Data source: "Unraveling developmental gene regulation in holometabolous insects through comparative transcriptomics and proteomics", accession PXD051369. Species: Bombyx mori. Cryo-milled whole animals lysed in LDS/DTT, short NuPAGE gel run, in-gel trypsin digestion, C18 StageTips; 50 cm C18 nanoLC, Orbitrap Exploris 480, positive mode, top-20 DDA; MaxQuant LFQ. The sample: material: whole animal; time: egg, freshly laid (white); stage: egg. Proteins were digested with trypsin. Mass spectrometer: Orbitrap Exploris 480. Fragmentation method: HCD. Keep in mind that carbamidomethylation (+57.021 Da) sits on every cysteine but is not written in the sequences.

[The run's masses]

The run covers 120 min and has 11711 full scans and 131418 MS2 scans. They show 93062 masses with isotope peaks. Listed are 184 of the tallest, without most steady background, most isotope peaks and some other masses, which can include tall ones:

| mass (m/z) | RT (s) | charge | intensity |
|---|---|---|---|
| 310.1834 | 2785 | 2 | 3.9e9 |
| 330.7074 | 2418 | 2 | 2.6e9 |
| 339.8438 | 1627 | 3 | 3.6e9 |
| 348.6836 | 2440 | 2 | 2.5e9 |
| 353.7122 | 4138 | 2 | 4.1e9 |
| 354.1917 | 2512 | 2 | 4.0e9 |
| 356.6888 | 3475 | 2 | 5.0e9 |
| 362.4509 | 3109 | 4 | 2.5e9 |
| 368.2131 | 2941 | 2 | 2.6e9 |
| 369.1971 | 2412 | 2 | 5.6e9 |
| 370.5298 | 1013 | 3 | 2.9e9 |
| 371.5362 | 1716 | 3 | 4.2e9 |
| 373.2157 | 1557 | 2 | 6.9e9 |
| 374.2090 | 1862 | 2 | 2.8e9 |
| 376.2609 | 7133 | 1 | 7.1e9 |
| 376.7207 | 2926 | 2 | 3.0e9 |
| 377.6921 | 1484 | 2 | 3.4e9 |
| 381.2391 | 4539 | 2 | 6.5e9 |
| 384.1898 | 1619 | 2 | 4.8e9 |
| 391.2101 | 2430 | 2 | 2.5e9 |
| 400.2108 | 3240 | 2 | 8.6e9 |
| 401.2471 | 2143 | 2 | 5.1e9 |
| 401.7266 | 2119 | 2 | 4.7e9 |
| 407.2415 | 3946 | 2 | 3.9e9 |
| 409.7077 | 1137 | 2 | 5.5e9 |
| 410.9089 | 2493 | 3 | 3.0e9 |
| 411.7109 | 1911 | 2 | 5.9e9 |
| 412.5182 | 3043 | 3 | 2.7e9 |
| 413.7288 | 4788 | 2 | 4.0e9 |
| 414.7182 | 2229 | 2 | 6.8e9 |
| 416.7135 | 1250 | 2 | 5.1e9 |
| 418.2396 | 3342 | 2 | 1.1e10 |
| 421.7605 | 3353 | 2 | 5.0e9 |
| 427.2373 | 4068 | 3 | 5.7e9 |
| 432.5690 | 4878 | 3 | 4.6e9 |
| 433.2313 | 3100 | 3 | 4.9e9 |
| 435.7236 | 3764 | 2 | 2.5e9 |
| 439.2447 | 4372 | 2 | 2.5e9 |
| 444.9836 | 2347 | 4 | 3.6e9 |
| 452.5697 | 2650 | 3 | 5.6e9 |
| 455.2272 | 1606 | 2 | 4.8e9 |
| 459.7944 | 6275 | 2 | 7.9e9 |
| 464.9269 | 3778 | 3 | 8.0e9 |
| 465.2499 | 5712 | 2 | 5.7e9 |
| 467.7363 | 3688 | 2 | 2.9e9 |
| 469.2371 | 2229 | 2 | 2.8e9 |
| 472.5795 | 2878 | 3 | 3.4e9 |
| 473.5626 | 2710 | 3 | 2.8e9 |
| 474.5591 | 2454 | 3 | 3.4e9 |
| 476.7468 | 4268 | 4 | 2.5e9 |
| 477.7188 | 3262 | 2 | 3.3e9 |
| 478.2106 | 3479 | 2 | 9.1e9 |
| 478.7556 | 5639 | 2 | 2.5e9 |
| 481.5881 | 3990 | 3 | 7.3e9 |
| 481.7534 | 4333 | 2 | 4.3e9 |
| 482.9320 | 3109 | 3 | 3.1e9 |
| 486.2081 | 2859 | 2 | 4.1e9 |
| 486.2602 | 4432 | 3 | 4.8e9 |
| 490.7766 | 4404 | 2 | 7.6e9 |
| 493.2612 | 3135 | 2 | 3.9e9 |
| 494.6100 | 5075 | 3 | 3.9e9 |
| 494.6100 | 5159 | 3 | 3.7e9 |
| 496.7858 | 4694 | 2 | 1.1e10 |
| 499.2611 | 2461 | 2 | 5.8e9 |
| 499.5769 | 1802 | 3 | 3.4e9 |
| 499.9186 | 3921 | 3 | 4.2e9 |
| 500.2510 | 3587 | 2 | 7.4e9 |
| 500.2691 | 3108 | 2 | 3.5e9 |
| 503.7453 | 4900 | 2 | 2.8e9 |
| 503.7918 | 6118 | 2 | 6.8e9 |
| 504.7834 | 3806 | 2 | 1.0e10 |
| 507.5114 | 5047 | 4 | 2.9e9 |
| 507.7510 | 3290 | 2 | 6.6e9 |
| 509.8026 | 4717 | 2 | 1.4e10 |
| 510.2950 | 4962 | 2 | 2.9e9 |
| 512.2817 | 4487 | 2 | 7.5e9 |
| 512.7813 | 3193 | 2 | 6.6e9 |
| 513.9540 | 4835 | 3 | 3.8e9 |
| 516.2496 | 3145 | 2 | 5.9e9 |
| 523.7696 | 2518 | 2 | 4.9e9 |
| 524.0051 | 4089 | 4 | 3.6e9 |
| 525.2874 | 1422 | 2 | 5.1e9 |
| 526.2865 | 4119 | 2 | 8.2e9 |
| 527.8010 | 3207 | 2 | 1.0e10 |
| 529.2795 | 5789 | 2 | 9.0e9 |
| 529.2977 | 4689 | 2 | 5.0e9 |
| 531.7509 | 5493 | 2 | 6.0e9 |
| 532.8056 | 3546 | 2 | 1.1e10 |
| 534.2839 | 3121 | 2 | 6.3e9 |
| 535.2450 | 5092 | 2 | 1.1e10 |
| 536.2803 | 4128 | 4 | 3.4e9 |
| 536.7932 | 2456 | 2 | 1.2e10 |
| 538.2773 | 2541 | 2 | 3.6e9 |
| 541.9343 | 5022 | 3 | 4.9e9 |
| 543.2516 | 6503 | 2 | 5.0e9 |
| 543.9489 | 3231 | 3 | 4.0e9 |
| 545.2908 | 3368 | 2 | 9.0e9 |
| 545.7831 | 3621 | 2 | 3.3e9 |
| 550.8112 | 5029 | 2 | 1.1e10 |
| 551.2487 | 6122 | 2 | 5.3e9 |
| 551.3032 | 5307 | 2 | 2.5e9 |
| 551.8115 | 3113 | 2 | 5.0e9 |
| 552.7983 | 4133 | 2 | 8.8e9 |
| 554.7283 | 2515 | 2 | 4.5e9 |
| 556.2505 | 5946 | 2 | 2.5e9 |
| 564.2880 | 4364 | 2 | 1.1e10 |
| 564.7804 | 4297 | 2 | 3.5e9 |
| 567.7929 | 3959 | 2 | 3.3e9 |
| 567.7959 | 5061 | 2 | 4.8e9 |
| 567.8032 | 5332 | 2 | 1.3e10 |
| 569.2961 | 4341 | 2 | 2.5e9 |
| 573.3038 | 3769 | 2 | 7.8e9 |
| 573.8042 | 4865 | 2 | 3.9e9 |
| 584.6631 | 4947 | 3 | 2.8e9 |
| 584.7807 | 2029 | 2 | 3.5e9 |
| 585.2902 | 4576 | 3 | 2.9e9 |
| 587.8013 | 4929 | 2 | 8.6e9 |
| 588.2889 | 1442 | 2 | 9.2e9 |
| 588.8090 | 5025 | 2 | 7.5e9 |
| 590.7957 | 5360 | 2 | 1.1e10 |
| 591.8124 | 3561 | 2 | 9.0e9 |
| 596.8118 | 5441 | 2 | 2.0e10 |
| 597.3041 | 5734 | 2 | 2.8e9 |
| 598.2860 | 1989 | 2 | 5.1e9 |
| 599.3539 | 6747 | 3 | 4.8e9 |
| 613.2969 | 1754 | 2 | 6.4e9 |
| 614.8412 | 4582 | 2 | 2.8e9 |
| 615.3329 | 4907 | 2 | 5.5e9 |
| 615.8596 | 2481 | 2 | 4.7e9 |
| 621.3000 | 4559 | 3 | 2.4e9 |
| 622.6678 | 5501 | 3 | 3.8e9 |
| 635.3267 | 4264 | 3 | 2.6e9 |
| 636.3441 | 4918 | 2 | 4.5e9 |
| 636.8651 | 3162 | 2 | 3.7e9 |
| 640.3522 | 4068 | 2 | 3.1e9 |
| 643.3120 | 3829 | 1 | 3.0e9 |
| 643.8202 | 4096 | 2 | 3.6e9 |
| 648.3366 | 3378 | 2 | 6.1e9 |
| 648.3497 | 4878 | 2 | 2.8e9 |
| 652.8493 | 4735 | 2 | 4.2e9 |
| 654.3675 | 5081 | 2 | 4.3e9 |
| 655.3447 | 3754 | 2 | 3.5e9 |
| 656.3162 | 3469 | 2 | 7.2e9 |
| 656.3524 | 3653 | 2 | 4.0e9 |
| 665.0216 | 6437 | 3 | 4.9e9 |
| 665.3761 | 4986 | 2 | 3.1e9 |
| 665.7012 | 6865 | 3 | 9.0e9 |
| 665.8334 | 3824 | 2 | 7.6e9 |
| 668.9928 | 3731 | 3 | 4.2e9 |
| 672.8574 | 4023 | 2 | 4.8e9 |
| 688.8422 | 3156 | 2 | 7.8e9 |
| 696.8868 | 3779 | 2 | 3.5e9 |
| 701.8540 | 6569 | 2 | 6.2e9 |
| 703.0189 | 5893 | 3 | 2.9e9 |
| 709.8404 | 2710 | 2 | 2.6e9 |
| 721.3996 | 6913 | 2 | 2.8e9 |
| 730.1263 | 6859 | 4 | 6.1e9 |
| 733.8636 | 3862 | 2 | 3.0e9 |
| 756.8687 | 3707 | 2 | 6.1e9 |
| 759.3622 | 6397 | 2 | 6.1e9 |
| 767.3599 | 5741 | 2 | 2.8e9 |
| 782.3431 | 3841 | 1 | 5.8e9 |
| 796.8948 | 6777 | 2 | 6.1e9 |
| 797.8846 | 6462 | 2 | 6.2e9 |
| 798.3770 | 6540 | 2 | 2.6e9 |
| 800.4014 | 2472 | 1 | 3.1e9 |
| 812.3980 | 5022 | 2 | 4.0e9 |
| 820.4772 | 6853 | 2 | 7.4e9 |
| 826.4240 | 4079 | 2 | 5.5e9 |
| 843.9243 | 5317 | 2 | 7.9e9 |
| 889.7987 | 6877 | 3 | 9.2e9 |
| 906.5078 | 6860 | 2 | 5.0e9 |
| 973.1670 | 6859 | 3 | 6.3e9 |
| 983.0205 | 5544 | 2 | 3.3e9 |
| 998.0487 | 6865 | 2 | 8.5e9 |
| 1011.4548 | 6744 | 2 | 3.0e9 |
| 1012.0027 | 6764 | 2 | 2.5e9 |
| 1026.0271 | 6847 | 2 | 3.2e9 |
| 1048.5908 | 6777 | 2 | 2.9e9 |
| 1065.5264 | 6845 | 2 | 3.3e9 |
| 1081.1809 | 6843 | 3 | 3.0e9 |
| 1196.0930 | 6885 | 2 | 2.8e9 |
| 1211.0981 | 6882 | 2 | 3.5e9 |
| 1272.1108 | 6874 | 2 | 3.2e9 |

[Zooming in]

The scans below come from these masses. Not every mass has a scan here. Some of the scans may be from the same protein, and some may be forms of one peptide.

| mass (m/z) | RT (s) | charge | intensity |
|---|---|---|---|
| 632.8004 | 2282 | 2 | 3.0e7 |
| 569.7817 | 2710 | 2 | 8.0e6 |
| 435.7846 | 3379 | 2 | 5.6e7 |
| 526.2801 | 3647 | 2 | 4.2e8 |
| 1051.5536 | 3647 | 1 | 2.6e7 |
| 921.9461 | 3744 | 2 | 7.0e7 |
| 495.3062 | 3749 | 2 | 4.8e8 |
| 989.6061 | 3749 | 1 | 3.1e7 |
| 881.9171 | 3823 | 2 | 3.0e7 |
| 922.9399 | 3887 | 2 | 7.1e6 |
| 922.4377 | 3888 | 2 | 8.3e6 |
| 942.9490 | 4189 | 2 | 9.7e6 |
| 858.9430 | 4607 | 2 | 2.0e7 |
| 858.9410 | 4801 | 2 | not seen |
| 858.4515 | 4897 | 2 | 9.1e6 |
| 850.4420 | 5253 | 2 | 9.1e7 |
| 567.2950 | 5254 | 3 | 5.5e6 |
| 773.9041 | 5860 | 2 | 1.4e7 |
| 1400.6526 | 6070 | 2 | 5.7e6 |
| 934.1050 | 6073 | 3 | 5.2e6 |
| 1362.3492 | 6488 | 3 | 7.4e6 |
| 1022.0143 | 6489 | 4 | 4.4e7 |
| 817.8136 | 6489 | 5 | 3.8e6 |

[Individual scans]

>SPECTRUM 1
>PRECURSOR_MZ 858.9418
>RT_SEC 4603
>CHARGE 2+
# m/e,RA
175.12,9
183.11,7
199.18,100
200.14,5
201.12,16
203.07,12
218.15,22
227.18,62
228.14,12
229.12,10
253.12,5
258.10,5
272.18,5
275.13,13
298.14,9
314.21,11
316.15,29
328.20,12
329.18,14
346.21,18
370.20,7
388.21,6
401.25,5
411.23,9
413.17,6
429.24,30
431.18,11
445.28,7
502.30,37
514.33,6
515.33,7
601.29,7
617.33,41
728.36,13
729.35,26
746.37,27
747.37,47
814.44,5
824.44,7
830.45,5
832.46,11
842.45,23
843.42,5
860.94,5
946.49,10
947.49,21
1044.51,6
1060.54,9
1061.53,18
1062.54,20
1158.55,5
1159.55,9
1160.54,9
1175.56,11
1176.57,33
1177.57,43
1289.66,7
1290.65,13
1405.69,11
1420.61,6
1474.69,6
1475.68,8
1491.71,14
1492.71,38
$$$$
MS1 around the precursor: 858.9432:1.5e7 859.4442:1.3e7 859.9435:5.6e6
Possible peptides: {"LLSDIDNSIEN(+0.98)GVQAK": "99%"}
Source protein: Insulin-related peptide binding protein (733013, Q1HPN0)
Explained peaks:
199.18 a2
227.18 b2
617.33 y6
502.30 y5
429.24 b4
316.15 internal-LSD
746.37 y7
218.15 y2
346.21 y3
201.12 y2-17
329.18 y3-17
728.36 y7-18
228.14 internal-VQ
203.07 internal-SD
328.20 y3-18
1175.56 y11
431.18 internal-SDID
314.21 b3
946.49 y9
298.14 internal-LSD-18
411.23 b4-18
1060.54 y10
445.28 y4
200.14 y2-18
401.25 a4

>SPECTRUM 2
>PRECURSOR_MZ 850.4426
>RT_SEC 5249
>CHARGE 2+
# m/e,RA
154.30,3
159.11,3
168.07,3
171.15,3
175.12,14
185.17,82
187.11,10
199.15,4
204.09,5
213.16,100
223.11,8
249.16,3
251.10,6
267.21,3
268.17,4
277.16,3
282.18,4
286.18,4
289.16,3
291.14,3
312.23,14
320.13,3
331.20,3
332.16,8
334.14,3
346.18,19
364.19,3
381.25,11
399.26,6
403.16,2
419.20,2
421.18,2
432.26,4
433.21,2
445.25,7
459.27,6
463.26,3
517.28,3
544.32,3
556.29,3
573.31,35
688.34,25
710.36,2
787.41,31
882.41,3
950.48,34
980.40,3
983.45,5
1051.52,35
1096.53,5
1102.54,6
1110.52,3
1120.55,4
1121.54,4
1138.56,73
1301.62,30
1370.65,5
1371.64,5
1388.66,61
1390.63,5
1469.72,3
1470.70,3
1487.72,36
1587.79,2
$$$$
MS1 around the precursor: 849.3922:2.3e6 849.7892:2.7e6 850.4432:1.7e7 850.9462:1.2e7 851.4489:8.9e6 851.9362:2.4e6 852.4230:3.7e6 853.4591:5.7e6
Possible peptides: {"IVVSYSTYVDNIGNR": "99%"}
Source protein: Insulin-related peptide binding protein (733013, Q1HPN0)
Explained peaks:
213.16 b2
185.17 a2
1138.56 y10
1388.66 y12
1487.72 y13
1051.52 y9
573.31 y5
950.48 y8
787.41 y7
1301.62 y11
688.34 y6
346.18 y3
312.23 b3
175.12 y1
381.25 b4-18
187.11 internal-VS
223.11 internal-SY-28
251.10 internal-SY
399.26 b4
459.27 y4
1371.64 y12-17
1370.65 y12-18
1120.55 y10-18
286.18 internal-VVS
268.17 internal-VVS-18
199.15 internal-VV
1121.54 y10-17
171.15 internal-VV-28
289.16 y2
1470.70 y13-17
159.11 internal-VS-28
1469.72 y13-18
364.19 internal-TYV
556.29 y5-17
544.32 b5-18

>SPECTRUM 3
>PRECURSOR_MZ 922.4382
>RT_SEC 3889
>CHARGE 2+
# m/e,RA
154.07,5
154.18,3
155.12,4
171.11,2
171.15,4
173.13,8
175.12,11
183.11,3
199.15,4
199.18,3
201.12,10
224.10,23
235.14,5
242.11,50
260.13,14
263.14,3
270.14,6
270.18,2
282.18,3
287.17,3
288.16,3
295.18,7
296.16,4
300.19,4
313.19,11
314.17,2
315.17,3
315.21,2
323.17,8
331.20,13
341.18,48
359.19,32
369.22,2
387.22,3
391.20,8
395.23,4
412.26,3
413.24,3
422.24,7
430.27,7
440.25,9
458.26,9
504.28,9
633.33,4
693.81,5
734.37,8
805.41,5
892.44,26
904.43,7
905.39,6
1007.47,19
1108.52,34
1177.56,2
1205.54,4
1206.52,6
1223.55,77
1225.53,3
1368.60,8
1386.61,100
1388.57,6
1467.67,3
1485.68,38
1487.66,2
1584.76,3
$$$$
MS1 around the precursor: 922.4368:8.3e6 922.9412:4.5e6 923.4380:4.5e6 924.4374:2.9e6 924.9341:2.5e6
Possible peptides: {"ASTVVYN(+0.98)TDSATELSER": "99%"}
Source protein: Insulin-related peptide binding protein (733013, Q1HPN0)
Explained peaks:
1386.61 y12
1223.55 y11
242.11 b3-18
341.18 b4-18
1485.68 y13
1108.52 y10
359.19 b4
892.44 y8
1007.47 y9
260.13 b3
331.20 a4
175.12 y1
201.12 internal-TV
440.25 b5-18
504.28 y4
458.26 b5
1368.60 y12-18
734.37 y6
173.13 internal-TV-28
391.20 y3
430.27 a5
1206.52 y11-17
270.14 internal-STV-18
235.14 internal-VY-28
693.81 y12^2+
805.41 y7
199.15 internal-VV
171.15 internal-VV-28
1205.54 y11-18
300.19 internal-TVV
633.33 y5
387.22 internal-STVV
1584.76 y14
288.16 internal-STV
1467.67 y13-18
183.11 internal-TV-18
282.18 internal-TVV-18
263.14 internal-VY

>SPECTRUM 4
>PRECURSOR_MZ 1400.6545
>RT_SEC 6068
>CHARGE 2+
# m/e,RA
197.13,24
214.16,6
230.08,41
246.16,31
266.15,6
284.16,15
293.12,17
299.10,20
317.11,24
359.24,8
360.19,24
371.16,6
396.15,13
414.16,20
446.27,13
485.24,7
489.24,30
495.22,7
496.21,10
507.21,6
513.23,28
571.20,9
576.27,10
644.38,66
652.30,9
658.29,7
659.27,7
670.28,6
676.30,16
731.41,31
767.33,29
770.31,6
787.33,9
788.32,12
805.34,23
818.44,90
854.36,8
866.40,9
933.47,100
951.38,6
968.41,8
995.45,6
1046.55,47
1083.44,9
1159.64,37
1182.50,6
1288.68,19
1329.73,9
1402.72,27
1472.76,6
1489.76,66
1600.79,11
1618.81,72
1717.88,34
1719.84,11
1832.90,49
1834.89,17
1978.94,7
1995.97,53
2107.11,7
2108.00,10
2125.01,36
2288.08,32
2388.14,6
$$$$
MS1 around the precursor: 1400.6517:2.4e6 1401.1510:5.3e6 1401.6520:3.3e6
Possible peptides: {"NDSPVYEYDVESNELIDSSPTSIAR": "99%"}
Source protein: Insulin-related peptide binding protein (733013, Q1HPN0)
Explained peaks:
933.47 y9
818.44 y8
1618.81 y15
1489.76 y14
644.38 y6
1995.97 y18
1832.90 y17
1046.55 y10
230.08 b2
1159.64 y11
2125.01 y19
1717.88 y16
2288.08 y20
731.41 y7
246.16 y2
489.24 internal-PVYE
767.33 internal-PVYEYD
513.23 b5
1402.72 y13
317.11 b3
197.13 internal-PV
360.19 internal-PVY
805.34 b7
299.10 b3-18
414.16 b4
1288.68 y12
293.12 internal-YE
676.30 b6
284.16 internal-SPV
396.15 b4-18
446.27 y4
788.32 b7-17
1600.79 y15-18
496.21 b5-17
652.30 internal-PVYEY
787.33 b7-18
1083.44 b9
359.24 y3
968.41 b8
659.27 b6-17
1978.94 y18-17
658.29 b6-18
485.24 a5
495.22 b5-18
951.38 b8-17
1182.50 b10
266.15 internal-SPV-18
507.21 internal-EYDV

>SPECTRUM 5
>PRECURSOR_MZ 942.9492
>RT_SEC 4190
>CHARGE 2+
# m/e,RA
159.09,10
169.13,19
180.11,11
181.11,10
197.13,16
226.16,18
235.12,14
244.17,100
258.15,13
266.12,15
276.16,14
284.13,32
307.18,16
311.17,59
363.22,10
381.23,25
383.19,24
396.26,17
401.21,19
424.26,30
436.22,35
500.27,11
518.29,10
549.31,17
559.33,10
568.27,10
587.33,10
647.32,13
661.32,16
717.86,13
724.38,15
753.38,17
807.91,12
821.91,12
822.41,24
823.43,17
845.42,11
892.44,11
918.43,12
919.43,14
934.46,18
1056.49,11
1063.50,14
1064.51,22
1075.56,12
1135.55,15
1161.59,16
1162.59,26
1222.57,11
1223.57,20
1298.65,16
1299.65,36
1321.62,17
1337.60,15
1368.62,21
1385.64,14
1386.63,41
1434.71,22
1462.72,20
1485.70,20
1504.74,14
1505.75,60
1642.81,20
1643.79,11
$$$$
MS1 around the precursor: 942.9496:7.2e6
Possible peptides: {"(+42.01)-ASTVVYNTDSATELSER": "35%"}
Source protein: Insulin-related peptide binding protein (733013, Q1HPN0), if the peptide is right
Explained peaks:
284.13 b3-18
383.19 b4-18
1368.62 y12-17
401.21 b4
1385.64 y12
1222.57 y11
892.44 y8
500.27 b5

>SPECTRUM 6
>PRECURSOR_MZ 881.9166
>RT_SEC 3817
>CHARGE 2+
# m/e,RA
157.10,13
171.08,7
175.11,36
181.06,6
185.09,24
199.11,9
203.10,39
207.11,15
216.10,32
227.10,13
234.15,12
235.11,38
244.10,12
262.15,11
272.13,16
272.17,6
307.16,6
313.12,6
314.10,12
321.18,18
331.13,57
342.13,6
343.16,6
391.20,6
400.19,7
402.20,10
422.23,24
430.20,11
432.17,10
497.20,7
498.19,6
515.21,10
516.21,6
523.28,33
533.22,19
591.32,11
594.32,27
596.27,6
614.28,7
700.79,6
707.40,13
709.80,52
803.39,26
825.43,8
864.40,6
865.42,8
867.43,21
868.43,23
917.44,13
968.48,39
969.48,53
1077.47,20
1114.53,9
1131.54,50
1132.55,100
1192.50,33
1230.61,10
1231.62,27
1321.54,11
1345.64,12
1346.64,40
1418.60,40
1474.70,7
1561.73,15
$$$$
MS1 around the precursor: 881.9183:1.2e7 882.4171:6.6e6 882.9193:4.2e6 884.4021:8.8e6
Possible peptides: {"TTSQDVYTCLATTSSK": "99%"}
Source protein: Insulin-related peptide binding protein (733013, Q1HPN0)
Explained peaks:
331.13 internal-SQD
1131.54 y10
968.48 y9
203.10 b2
175.11 a2
523.28 y5
594.32 y6
185.09 b2-18
422.23 y4
868.43 y8 isotope
867.43 y8
533.22 b5
321.18 y3
272.13 b3-18
707.40 y7
234.15 y2
1345.64 y12
430.20 internal-SQDV
1230.61 y11
515.21 b5-18
432.17 internal-TSQD
400.19 b4-18
614.28 b6-18
343.16 internal-QDV
313.12 internal-SQD-18

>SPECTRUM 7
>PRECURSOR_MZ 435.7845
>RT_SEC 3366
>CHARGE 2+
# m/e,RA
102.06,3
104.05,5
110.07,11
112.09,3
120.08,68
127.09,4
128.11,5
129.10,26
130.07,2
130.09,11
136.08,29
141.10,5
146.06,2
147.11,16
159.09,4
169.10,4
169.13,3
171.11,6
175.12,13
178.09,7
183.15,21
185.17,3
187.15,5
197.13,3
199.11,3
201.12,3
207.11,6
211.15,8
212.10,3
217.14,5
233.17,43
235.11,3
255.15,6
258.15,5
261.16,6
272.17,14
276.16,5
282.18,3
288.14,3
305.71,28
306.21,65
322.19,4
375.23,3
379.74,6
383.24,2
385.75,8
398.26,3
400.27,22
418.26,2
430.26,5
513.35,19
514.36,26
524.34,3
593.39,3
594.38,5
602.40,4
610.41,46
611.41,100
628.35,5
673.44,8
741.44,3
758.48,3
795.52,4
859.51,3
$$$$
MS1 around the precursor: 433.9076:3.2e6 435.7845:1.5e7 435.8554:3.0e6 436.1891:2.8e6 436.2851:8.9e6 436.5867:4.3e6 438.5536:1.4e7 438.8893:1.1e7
Possible peptides: {"LFPLKPR": "95%"}
Source protein: Insulin-related peptide binding protein (733013, Q1HPN0)
Explained peaks:
120.08 immonium F
610.41 y5
233.17 a2
305.71 y5^2+
400.27 y3
513.35 y4
272.17 y2
175.12 y1
255.15 y2-17
261.16 b2
593.39 y5-17
112.09 immonium R-17
383.24 y3-17

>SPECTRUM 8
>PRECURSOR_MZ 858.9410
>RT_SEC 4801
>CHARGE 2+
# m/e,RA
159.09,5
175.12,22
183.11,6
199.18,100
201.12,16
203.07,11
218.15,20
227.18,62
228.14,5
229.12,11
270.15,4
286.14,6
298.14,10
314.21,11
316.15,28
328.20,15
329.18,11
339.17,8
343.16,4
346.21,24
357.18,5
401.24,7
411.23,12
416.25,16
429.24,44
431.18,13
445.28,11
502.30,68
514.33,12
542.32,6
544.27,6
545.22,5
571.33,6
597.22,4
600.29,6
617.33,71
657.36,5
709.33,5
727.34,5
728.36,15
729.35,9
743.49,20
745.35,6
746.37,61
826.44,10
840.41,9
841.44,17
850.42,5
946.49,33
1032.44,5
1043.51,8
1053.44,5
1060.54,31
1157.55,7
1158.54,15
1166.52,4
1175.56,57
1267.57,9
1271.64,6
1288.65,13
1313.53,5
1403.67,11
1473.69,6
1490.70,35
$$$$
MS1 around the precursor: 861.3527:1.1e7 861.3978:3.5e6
Same precursor as scan 1, but 3 min later. Recurring here: that scan's y3, y4, y5, y6, y7, y9, y10 and y11.
Possible peptides: {"LLSDIDNSIEN(+0.98)GVQAK": "99%"}
Source protein: Insulin-related peptide binding protein (733013, Q1HPN0)
Explained peaks:
199.18 a2
617.33 y6
502.30 y5
227.18 b2
746.37 y7
1175.56 y11
429.24 b4
1490.70 y14
946.49 y9
1060.54 y10
316.15 internal-LSD
346.21 y3
218.15 y2
201.12 y2-17
728.36 y7-18
1158.54 y11-17
328.20 y3-18
431.18 internal-SDID
1288.65 y12
514.33 a5
411.23 b4-18
329.18 y3-17
314.21 b3
229.12 internal-DI
203.07 internal-SD
445.28 y4
1403.67 y13
298.14 internal-LSD-18
840.41 b8-18
1043.51 y10-17
401.24 a4
1157.55 y11-18
1473.69 y14-17
542.32 b5
657.36 b6
228.14 internal-VQ
343.16 internal-IDN

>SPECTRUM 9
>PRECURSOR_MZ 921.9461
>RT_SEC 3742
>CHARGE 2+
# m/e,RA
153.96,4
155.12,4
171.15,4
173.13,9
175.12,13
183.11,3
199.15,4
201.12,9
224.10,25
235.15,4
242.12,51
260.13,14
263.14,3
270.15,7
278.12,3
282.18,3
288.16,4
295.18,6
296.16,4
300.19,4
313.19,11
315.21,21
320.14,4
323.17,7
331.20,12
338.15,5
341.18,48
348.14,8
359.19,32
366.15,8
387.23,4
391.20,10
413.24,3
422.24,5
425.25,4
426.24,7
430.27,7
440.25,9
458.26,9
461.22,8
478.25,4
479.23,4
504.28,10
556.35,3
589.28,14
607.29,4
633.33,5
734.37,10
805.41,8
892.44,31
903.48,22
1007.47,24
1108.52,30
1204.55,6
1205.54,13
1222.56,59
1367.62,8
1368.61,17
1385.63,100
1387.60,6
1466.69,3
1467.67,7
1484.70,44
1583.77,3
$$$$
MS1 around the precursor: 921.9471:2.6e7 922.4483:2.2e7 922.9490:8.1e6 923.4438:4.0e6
Relative to scan 3, the neutral mass is about 0.98 Da lighter. Recurring here: that scan's y3, y4, y5, y6, y7, y8, y9 and y10. Shifted by that mass: that scan's y11 to 1222.56, y12 to 1385.63, y13 to 1484.70, y14 to 1583.77.
Possible peptides: {"ASTVVYNTDSATELSER": "99%"}
Source protein: Insulin-related peptide binding protein (733013, Q1HPN0)
Explained peaks:
1385.63 y12
1222.56 y11
242.12 b3-18
341.18 b4-18
1484.70 y13
359.19 b4
892.44 y8
1108.52 y10
1007.47 y9
1368.61 y12-17
260.13 b3
1205.54 y11-17
175.12 y1
331.20 a4
504.28 y4
734.37 y6
391.20 y3
201.12 internal-TV
440.25 b5-18
458.26 b5
173.13 internal-TV-28
805.41 y7
1367.62 y12-18
1467.67 y13-17
430.27 a5
270.15 internal-STV-18
1204.55 y11-18
633.33 y5
199.15 internal-VV
235.15 internal-VY-28
171.15 internal-VV-28
387.23 internal-STVV
300.19 internal-TVV
288.16 internal-STV
278.12 internal-YN
263.14 internal-VY
183.11 internal-TV-18
1466.69 y13-18
1583.77 y14
282.18 internal-TVV-18

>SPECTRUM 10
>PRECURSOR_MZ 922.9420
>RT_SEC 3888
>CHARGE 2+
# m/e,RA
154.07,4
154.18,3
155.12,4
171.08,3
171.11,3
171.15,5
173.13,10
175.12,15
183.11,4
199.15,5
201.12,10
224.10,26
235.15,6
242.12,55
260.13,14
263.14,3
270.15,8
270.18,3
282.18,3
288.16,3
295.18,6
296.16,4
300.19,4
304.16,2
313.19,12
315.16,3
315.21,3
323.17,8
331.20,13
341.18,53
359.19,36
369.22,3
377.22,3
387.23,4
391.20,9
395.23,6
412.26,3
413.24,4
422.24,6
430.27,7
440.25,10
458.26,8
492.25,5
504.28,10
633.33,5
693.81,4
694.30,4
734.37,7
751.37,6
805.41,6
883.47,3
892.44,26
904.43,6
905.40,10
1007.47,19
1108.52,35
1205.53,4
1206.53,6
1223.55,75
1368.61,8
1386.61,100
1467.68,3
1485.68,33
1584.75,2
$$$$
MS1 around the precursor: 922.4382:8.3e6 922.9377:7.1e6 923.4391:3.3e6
Possible peptides: {"ASTVVYN(+0.98)TDSATELSER at M+1": "90%"}
Source protein: Insulin-related peptide binding protein (733013, Q1HPN0)
Explained peaks:
1386.61 y12
1223.55 y11
242.12 b3-18
341.18 b4-18
359.19 b4
1108.52 y10
1485.68 y13
892.44 y8
1007.47 y9
175.12 y1
260.13 b3
331.20 a4
440.25 b5-18
201.12 internal-TV
504.28 y4
173.13 internal-TV-28
391.20 y3
458.26 b5
270.15 internal-STV-18
1368.61 y12-18
734.37 y6
430.27 a5
1206.53 y11-17
235.15 internal-VY-28
805.41 y7
199.15 internal-VV
171.15 internal-VV-28
633.33 y5
1205.53 y11-18
693.81 y12^2+
300.19 internal-TVV
387.23 internal-STVV
183.11 internal-TV-18
263.14 internal-VY
288.16 internal-STV
1467.68 y13-18
282.18 internal-TVV-18
304.16 y2
1584.75 y14

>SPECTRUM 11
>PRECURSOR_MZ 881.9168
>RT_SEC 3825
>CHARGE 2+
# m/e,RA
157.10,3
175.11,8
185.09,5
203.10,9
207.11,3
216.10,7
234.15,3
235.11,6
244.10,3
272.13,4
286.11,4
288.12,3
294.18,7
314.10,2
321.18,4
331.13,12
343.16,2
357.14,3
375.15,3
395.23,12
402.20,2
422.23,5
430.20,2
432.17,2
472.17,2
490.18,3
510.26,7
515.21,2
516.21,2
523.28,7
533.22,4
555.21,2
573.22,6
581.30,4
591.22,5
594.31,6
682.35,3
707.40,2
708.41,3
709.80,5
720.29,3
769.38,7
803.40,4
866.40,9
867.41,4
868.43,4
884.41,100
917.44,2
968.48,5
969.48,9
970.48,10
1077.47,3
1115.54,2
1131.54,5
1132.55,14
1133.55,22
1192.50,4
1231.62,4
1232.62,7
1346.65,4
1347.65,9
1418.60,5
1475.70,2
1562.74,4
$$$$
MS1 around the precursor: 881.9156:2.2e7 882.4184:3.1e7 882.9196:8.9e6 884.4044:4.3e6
Same precursor as scan 6 and at about the same time. Shared peaks include scan 6's y2, y3, y4, y5, y6, y7, y9 and y10.
Possible peptides: {"TTSQDVYTCLATTSSK": "99%"}
Source protein: Insulin-related peptide binding protein (733013, Q1HPN0)
Explained peaks:
203.10 b2
175.11 a2
523.28 y5
594.31 y6
185.09 b2-18
1131.54 y10
968.48 y9
422.23 y4
272.13 b3-18
321.18 y3
533.22 b5
234.15 y2
707.40 y7
515.21 b5-18

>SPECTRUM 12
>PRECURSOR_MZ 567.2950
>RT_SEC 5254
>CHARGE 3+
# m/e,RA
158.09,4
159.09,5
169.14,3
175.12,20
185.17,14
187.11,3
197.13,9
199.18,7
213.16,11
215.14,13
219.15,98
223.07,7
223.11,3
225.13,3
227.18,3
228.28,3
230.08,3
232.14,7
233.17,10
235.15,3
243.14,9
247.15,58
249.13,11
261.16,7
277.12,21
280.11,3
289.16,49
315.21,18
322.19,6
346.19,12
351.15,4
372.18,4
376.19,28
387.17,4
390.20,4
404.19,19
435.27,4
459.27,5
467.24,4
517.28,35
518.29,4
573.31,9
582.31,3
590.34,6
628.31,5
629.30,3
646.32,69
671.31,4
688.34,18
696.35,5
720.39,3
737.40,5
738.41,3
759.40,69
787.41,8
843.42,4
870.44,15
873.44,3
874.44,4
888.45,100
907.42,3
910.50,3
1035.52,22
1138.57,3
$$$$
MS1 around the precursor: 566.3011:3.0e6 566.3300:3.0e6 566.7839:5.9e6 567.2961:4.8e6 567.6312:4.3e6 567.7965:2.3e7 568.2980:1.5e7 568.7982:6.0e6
Same neutral mass as scan 2, in a different charge state and at about the same time. Recurring here: that scan's b2, y1, y2, y3, y4, y5, y6 and y7.
Possible peptides: {"IVVSYSTYVDNIGNR": "98%"}
Source protein: Insulin-related peptide binding protein (733013, Q1HPN0)
Explained peaks:
289.16 y2
175.12 y1
688.34 y6
185.17 a2
346.19 y3
213.16 b2
573.31 y5
787.41 y7
459.27 y4
158.09 y1-17
671.31 y6-17
Likely co-fragmented peptide: VFEIEIDGGR, charge 2, m/z 567.80; its peaks: y2 232.14, b2 247.15, b3 376.19, y4 404.19, y5 517.28, y6 646.32, y7 759.40, y8 888.45, y9 1035.52

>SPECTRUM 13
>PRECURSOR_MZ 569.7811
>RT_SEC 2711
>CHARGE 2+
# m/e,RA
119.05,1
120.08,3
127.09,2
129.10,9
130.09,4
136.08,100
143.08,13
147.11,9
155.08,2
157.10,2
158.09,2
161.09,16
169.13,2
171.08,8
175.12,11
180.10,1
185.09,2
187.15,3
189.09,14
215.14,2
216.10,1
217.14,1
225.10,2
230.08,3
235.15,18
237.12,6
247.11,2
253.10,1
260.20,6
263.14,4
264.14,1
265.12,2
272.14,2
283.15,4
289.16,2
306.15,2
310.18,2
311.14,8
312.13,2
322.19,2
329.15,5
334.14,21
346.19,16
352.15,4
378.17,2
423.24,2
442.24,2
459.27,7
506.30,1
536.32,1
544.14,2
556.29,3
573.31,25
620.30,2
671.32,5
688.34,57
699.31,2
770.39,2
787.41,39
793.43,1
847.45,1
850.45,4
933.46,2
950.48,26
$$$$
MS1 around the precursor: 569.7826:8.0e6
Relative to scan 12, this peptide measures about 561.32 Da lighter. The peaks in common include that scan's y1, y2, y3, y4, y5, y6 and y7.
Possible peptides: {"STYVDNIGNR": "99%"}
Source protein: Insulin-related peptide binding protein (733013, Q1HPN0)
Explained peaks:
136.08 immonium Y
688.34 y6
787.41 y7
950.48 y8
573.31 y5
334.14 b3-18
235.15 internal-YV-28
346.19 y3
161.09 a2
189.09 b2
175.12 y1
171.08 b2-18
459.27 y4
237.12 internal-TY-28
671.32 y6-17
352.15 b3
263.14 internal-YV
556.29 y5-17
230.08 internal-DN
770.39 y7-17
265.12 internal-TY
158.09 y1-17
289.16 y2
272.14 y2-17
378.17 internal-YVD
247.11 internal-TY-18
933.46 y8-17
442.24 y4-17

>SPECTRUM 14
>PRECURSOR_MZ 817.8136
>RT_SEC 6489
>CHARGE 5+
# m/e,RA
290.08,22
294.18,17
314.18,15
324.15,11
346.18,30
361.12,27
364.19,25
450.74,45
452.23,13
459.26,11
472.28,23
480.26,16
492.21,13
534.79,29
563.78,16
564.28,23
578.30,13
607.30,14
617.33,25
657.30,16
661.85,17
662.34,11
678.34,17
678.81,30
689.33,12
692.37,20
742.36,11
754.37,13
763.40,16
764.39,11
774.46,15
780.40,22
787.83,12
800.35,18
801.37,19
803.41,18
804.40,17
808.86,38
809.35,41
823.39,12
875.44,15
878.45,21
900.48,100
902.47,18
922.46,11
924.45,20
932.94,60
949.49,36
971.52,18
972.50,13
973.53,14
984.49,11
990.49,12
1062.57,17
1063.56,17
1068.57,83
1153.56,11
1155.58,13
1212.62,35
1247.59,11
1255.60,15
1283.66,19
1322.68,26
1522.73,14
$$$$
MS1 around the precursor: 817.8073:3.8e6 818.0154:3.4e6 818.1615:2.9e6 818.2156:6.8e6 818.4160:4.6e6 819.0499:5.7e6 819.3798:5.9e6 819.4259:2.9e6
Possible peptides: {"YLSITQGPLPSYAHTPGTTIELTCEAAGSPAPSVHWFK": "90%"}
Source protein: Insulin-related peptide binding protein (733013, Q1HPN0)
Explained peaks:
900.48 y7
1068.57 y9
450.74 y7^2+
1212.62 y11
346.18 b3-18
534.79 y9^2+
361.12 internal-CEA
617.33 y4
364.19 b3
290.08 internal-CE
1283.66 y12
803.41 y6
971.52 y8
294.18 y2
480.26 y3
763.40 b7
657.30 internal-PSYAHT
973.53 b9
607.30 internal-PSVHW
1155.58 y10
452.23 y13^3+
578.30 y10^2+
754.37 internal-PSVHWF
324.15 internal-HW
742.36 y14^2+
922.46 y26^3+
984.49 b19-18^2+
459.26 b4-18

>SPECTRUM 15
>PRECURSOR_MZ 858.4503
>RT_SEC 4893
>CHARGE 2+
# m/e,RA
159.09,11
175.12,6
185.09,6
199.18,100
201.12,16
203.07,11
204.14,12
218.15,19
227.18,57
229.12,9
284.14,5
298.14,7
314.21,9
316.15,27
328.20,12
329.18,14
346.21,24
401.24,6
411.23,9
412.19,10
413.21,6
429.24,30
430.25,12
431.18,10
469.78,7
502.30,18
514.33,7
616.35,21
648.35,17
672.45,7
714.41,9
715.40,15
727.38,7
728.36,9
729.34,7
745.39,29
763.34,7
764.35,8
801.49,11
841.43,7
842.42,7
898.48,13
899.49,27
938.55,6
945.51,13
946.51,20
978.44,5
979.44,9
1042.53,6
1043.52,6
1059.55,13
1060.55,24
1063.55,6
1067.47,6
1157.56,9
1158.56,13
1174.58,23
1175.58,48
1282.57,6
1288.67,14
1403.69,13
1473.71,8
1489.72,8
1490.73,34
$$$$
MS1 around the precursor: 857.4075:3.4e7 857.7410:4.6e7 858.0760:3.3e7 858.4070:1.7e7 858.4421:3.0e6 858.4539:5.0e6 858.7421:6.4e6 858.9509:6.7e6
Against scan 8, the neutral mass is about 0.98 Da lighter. Shared peaks include that scan's b2, b3, b4, y2, y3 and y5. Shifted by that mass: that scan's y6 to 616.35, y7 to 745.39, y9 to 945.51, y10 to 1059.55, y11 to 1174.58.
Possible peptides: {"LLSDIDNSIENGVQAK": "99%"}
Source protein: Insulin-related peptide binding protein (733013, Q1HPN0)
Explained peaks:
199.18 a2
227.18 b2
429.24 b4
745.39 y7
316.15 internal-LSD
346.21 y3
1174.58 y11
616.35 y6
218.15 y2
502.30 y5
201.12 y2-17
329.18 y3-17
945.51 y9
1059.55 y10
328.20 y3-18
203.07 internal-SD
431.18 internal-SDID
229.12 internal-DI
411.23 b4-18
314.21 b3
1157.56 y11-17
728.36 y7-17
1489.72 y14
298.14 internal-LSD-18
727.38 y7-18
401.24 a4
1042.53 y10-17

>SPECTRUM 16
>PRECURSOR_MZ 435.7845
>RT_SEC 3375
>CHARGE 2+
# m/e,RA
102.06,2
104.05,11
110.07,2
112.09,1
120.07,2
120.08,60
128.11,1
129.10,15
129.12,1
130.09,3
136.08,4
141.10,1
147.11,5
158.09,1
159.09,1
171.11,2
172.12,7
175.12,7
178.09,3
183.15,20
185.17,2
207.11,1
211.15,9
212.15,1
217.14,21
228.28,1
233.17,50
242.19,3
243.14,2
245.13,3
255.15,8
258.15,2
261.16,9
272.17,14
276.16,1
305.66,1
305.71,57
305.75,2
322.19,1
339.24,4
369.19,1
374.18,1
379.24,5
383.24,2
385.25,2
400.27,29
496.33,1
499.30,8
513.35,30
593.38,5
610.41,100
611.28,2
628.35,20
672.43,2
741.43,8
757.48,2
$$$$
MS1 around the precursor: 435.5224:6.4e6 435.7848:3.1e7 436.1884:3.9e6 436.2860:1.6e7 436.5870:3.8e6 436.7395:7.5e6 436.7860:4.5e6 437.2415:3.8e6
Same precursor as scan 7 and at about the same time. Recurring here: scan 7's b2, y1, y2, y3, y4, y5 and y5^2+.
Possible peptides: {"LFPLKPR": "99%"}
Source protein: Insulin-related peptide binding protein (733013, Q1HPN0)
Explained peaks:
610.41 y5
120.08 immonium F
305.71 y5^2+
233.17 a2
513.35 y4
400.27 y3
183.15 internal-PL-28
272.17 y2
261.16 b2
211.15 internal-PL
255.15 y2-17
175.12 y1
379.24 y6^2+
593.38 y5-17
339.24 internal-PLK
242.19 internal-LK
383.24 y3-17
757.48 y6
129.12 immonium R
496.33 y4-17
158.09 y1-17
112.09 immonium R-17
Likely co-fragmented peptide: MLEINPR, charge 2, m/z 436.74; its peaks: b2 245.13, b3 374.18, y4 499.30, y5 628.35, y6 741.43

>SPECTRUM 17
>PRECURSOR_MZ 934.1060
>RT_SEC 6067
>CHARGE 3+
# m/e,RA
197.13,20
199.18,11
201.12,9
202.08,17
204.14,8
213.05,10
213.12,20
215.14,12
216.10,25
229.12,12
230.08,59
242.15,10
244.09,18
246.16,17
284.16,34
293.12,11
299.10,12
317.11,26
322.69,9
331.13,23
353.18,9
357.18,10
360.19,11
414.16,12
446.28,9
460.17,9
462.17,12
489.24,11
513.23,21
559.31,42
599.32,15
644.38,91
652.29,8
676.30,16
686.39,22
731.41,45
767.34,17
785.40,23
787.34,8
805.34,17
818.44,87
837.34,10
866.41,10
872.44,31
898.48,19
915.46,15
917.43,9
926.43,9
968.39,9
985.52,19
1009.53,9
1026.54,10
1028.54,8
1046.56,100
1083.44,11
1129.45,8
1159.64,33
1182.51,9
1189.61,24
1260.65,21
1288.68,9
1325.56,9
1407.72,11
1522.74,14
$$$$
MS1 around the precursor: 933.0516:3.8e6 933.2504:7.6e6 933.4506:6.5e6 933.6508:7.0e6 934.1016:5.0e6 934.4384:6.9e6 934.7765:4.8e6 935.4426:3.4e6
The same neutral mass as scan 4, in a different charge state and at about the same time. Recurring here: scan 4's y2, y4, y6, y7, y8, y10, y11 and y12.
Possible peptides: {"NDSPVYEYDVESNELIDSSPTSIAR": "99%"}
Source protein: Insulin-related peptide binding protein (733013, Q1HPN0)
Explained peaks:
1046.56 y10
644.38 y6
818.44 y8
230.08 b2
731.41 y7
284.16 internal-SPV
1159.64 y11
317.11 b3
216.10 internal-NE-28
331.13 internal-ESN
513.23 b5
197.13 internal-PV
244.09 internal-NE
805.34 b7
246.16 y2
202.08 a2
676.30 b6
915.46 y9-18
229.12 internal-VE
299.10 b3-18
414.16 b4
293.12 internal-YE
360.19 internal-PVY
1083.44 b9
489.24 internal-PVYE
357.18 internal-NEL
213.05 b2-17
1182.51 b10
460.17 internal-ESNE
1288.68 y12
322.69 y6^2+
201.12 internal-SI
446.28 y4
1028.54 y10-18

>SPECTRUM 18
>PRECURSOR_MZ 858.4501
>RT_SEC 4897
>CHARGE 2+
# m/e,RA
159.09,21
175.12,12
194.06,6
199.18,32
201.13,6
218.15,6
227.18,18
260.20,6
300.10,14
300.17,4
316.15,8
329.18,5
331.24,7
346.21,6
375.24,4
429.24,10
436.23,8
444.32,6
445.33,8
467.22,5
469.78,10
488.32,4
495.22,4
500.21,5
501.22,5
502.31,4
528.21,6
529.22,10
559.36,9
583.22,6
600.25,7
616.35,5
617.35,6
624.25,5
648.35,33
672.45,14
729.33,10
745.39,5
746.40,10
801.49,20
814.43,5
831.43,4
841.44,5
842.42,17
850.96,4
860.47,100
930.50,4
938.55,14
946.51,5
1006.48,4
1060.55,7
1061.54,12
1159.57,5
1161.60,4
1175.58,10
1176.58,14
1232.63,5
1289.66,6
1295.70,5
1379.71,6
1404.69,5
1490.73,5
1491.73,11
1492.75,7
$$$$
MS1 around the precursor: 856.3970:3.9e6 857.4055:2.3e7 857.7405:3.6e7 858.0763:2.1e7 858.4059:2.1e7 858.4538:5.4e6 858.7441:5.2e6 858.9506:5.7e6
Same precursor as scan 15 and at about the same time. Shared peaks include that scan's b2, b4, y2, y3, y6 and y7.
Possible peptides: {"LLSDIDNSIENGVQAK": "90%"}
Source protein: Insulin-related peptide binding protein (733013, Q1HPN0)
Explained peaks:
199.18 a2
227.18 b2
429.24 b4
218.15 y2
201.13 y2-17
346.21 y3
745.39 y7
616.35 y6
329.18 y3-17
841.44 y8-17

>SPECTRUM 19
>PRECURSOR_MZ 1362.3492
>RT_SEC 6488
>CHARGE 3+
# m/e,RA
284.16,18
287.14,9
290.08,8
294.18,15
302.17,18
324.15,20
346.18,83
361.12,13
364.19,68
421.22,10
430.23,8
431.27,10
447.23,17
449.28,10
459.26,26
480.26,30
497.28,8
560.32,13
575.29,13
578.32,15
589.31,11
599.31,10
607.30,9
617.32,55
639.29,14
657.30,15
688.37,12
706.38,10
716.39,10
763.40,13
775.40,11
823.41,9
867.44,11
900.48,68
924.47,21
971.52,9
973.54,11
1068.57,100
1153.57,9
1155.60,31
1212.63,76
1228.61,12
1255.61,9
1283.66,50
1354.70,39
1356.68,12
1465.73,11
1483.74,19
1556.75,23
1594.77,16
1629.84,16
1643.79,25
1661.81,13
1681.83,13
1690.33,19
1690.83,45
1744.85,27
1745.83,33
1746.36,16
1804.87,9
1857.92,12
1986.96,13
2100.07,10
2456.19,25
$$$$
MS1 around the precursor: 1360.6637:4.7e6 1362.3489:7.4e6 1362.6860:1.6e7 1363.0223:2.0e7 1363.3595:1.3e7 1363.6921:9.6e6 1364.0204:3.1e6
The same neutral mass as scan 14, at another charge and at about the same time. Shared peaks include that scan's y3, y4, y7, y8, y9, y10, y11 and y12.
Possible peptides: {"YLSITQGPLPSYAHTPGTTIELTCEAAGSPAPSVHWFK": "99%"}
Source protein: Insulin-related peptide binding protein (733013, Q1HPN0)
Explained peaks:
1068.57 y9
346.18 b3-18
1212.63 y11
900.48 y7
364.19 b3
617.32 y4
1283.66 y12
1690.83 y32^2+ isotope
1354.70 y13
1155.60 y10
480.26 y3
459.26 b4-18
2456.19 y23
1643.79 y15
1556.75 y29^2+
324.15 internal-HW
1690.33 y32^2+
1483.74 y14
302.17 internal-SIT
284.16 internal-PSV
1629.84 b15
294.18 y2
578.32 b5
657.30 internal-PSYAHT
560.32 b5-18
1986.96 y18
361.12 internal-CEA
763.40 b7
1661.81 y31^2+
1681.83 y32-17^2+
1857.92 y17
688.37 b6-18
1228.61 y23^2+
1356.68 p-17^3+
589.31 internal-PAPSVH
973.54 b9
1465.73 b28^2+
599.31 y4-18
716.39 y5
706.38 b6
421.22 internal-PSVH
607.30 internal-PSVHW
971.52 y8
287.14 internal-TQG
290.08 internal-CE
430.23 internal-SITQ

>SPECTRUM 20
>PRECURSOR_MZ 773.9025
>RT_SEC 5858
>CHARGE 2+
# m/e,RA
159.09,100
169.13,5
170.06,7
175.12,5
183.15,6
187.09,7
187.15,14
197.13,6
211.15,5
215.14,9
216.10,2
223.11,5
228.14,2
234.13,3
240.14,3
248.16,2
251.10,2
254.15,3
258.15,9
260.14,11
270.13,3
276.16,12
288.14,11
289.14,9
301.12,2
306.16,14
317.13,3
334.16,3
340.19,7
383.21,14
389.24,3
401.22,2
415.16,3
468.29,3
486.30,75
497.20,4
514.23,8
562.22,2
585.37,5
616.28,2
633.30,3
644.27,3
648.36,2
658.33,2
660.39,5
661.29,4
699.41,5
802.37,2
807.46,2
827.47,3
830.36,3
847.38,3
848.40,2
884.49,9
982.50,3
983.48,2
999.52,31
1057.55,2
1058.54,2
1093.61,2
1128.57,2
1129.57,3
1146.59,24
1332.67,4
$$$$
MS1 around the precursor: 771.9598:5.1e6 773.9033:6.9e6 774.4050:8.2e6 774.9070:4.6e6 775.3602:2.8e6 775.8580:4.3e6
Possible peptides: {"ITWFN(+0.98)GQNVPIEK": "99%"}
Source protein: Insulin-related peptide binding protein (733013, Q1HPN0)
Explained peaks:
159.09 immonium W
486.30 y4
999.52 y9
1146.59 y10
383.21 b3-18
306.16 internal-WF-28
187.15 a2
276.16 y2
288.14 internal-TW
260.14 internal-TW-28
215.14 b2
258.15 y2-18
884.49 y8
340.19 internal-PIE
197.13 b2-18
183.15 internal-PI-28
211.15 internal-PI
585.37 y5
699.41 y6
1332.67 y11
415.16 internal-N(+0.98)GQN
389.24 y3
982.50 y9-17
270.13 internal-TW-18
1129.57 y10-17
334.16 internal-WF
827.47 y7
658.33 y11-17^2+
401.22 b3
301.12 internal-N(+0.98)GQ
1128.57 y10-18
848.40 b7

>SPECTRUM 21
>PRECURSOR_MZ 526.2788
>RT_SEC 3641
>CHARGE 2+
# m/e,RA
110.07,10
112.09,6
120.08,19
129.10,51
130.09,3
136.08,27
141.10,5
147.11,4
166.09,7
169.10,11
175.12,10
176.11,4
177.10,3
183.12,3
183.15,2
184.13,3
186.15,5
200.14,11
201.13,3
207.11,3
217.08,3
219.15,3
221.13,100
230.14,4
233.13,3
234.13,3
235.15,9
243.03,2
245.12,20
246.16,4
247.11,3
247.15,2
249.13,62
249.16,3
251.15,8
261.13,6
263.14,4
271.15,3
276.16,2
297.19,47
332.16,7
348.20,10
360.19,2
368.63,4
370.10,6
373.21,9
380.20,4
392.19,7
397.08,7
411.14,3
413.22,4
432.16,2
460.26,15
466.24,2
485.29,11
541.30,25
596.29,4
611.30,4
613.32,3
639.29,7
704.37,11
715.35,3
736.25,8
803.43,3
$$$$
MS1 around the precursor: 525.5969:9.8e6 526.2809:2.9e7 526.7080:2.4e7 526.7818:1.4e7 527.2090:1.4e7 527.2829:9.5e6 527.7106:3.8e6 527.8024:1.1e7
Possible peptides: {"TFVYPAKPE": "95%"}
Source protein: Insulin-related peptide binding protein (733013, Q1HPN0)
Explained peaks:
221.13 a2
249.13 b2
297.19 internal-PAK
136.08 immonium Y
541.30 y5
245.12 y2
120.08 immonium F
460.26 internal-YPAK
169.10 internal-PA
704.37 y6
200.14 internal-AK
348.20 b3
373.21 y3
235.15 internal-VY-28
332.16 internal-YPA
261.13 internal-YP
141.10 internal-PA-28
263.14 internal-VY
271.15 y5^2+
219.15 internal-FV-28
233.13 internal-YP-28
803.43 y7
247.15 internal-FV
360.19 internal-VYP

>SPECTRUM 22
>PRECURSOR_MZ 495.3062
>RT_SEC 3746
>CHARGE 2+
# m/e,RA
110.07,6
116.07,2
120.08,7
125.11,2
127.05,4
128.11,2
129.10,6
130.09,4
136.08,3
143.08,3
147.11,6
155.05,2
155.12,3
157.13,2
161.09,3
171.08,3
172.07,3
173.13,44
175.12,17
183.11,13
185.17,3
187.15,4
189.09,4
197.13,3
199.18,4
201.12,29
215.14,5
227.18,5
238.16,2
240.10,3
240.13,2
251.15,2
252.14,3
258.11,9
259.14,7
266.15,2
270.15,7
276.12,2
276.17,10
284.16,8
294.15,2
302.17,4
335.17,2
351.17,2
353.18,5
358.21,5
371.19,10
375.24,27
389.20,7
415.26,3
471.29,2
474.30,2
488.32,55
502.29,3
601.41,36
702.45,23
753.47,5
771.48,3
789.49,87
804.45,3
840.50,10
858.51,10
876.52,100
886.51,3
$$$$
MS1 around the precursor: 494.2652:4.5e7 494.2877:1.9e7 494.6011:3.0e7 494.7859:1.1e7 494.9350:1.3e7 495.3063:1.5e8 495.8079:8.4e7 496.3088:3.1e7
Possible peptides: {"ISSTLIVTR": "99%"}
Source protein: Insulin-related peptide binding protein (733013, Q1HPN0)
Explained peaks:
876.52 y8
789.49 y7
488.32 y4
173.13 a2
601.41 y5
201.12 b2
375.24 y3
702.45 y6
175.12 y1
183.11 b2-18
371.19 b4-18
858.51 y8-18
276.17 y2
258.11 internal-SST-18
284.16 internal-STL-18
270.15 b3-18
259.14 y2-17
389.20 b4
358.21 y3-17
227.18 internal-LI
215.14 internal-TL
199.18 internal-LI-28
189.09 internal-ST
302.17 internal-STL
187.15 internal-TL-28
771.48 y7-18
161.09 internal-ST-28
415.26 internal-STLI
171.08 internal-ST-18
502.29 b5
197.13 internal-TL-18
276.12 internal-SST
474.30 a5
471.29 y4-17

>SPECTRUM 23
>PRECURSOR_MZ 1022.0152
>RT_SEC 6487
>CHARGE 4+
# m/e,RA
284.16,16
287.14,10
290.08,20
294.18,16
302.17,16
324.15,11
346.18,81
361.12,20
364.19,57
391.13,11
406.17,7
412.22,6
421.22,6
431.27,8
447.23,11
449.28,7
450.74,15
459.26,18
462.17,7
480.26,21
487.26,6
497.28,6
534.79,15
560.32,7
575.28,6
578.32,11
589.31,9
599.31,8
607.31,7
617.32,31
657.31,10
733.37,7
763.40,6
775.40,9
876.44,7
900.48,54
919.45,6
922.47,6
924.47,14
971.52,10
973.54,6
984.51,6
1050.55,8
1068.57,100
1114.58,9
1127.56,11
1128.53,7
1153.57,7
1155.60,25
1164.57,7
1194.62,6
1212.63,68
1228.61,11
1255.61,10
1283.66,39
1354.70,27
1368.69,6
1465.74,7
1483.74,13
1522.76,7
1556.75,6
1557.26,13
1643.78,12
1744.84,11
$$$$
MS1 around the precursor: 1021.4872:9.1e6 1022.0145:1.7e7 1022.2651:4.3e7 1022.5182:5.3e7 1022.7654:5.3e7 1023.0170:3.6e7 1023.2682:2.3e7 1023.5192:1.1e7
The same neutral mass as scan 14, at another charge and at about the same time. The peaks in common include scan 14's y7^2+, y8, y9, y9^2+, y10, y11, y12 and y26^3+.
Possible peptides: {"YLSITQGPLPSYAHTPGTTIELTCEAAGSPAPSVHWFK": "99%"}
Source protein: Insulin-related peptide binding protein (733013, Q1HPN0)
Explained peaks:
1068.57 y9
346.18 b3-18
1212.63 y11
364.19 b3
900.48 y7
1283.66 y12
617.32 y4
1354.70 y13
1155.60 y10
480.26 y3
361.12 internal-CEA
290.08 internal-CE
459.26 b4-18
294.18 y2
302.17 internal-SIT
284.16 internal-PSV
534.79 y9^2+
450.74 y7^2+
1557.26 y29^2+ isotope
1483.74 y14
1643.78 y15
391.13 internal-TCE
324.15 internal-HW
1228.61 y23^2+
287.14 internal-TQG
971.52 y8
657.31 internal-PSYAHT
589.31 internal-PAPSVH
1114.58 b21^2+
1050.55 y9-18
599.31 y4-18
1465.74 b28^2+
462.17 internal-TCEA
560.32 b5-18
733.37 y14-18^2+
763.40 b7
1556.75 y29^2+
922.47 y26^3+
973.54 b9
421.22 internal-PSVH
1194.62 y11-18
984.51 b19-18^2+

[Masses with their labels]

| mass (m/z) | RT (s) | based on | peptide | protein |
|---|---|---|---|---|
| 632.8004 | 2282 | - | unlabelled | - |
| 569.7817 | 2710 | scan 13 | STYVDNIGNR | Insulin-related peptide binding protein (Q1HPN0) |
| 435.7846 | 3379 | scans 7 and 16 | LFPLKPR | Insulin-related peptide binding protein (Q1HPN0) |
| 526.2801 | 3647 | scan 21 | TFVYPAKPE | Insulin-related peptide binding protein (Q1HPN0) |
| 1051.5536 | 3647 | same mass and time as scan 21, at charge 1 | TFVYPAKPE | Insulin-related peptide binding protein (Q1HPN0) |
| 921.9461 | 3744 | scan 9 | ASTVVYNTDSATELSER | Insulin-related peptide binding protein (Q1HPN0) |
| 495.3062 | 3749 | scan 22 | ISSTLIVTR | Insulin-related peptide binding protein (Q1HPN0) |
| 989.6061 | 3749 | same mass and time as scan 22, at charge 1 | ISSTLIVTR | Insulin-related peptide binding protein (Q1HPN0) |
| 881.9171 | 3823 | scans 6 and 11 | TTSQDVYTCLATTSSK | Insulin-related peptide binding protein (Q1HPN0) |
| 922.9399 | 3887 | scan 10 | ASTVVYN(+0.98)TDSATELSER at M+1 | Insulin-related peptide binding protein (Q1HPN0) |
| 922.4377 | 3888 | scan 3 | ASTVVYN(+0.98)TDSATELSER | Insulin-related peptide binding protein (Q1HPN0) |
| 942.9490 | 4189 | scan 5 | (+42.01)-ASTVVYNTDSATELSER (only a guess) | Insulin-related peptide binding protein (Q1HPN0), if the peptide is right |
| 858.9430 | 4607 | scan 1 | LLSDIDNSIEN(+0.98)GVQAK | Insulin-related peptide binding protein (Q1HPN0) |
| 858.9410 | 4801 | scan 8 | LLSDIDNSIEN(+0.98)GVQAK | Insulin-related peptide binding protein (Q1HPN0) |
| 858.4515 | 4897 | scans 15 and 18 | LLSDIDNSIENGVQAK | Insulin-related peptide binding protein (Q1HPN0) |
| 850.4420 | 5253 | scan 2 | IVVSYSTYVDNIGNR | Insulin-related peptide binding protein (Q1HPN0) |
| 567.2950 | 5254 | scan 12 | IVVSYSTYVDNIGNR | Insulin-related peptide binding protein (Q1HPN0) |
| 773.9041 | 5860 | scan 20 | ITWFN(+0.98)GQNVPIEK | Insulin-related peptide binding protein (Q1HPN0) |
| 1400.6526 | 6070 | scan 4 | NDSPVYEYDVESNELIDSSPTSIAR | Insulin-related peptide binding protein (Q1HPN0) |
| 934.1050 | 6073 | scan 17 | NDSPVYEYDVESNELIDSSPTSIAR | Insulin-related peptide binding protein (Q1HPN0) |
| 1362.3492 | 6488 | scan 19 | YLSITQGPLPSYAHTPGTTIELTCEAAGSPAPSVHWFK | Insulin-related peptide binding protein (Q1HPN0) |
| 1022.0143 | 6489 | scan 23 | YLSITQGPLPSYAHTPGTTIELTCEAAGSPAPSVHWFK | Insulin-related peptide binding protein (Q1HPN0) |
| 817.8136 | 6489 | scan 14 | YLSITQGPLPSYAHTPGTTIELTCEAAGSPAPSVHWFK | Insulin-related peptide binding protein (Q1HPN0) |

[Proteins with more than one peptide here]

- Scans 1, 2, 3, 4, 6, 7, 8, 9, 10, 11, 12, 13, 14, 15, 16, 17, 18, 19, 20, 21, 22 and 23: 11 peptides of Insulin-related peptide binding protein (733013, Q1HPN0). These scans cover residues 27-42, 49-136, 140-156, 159-180, 195-207 and 247-255 of its 255 residues. Scan 5 may belong here too.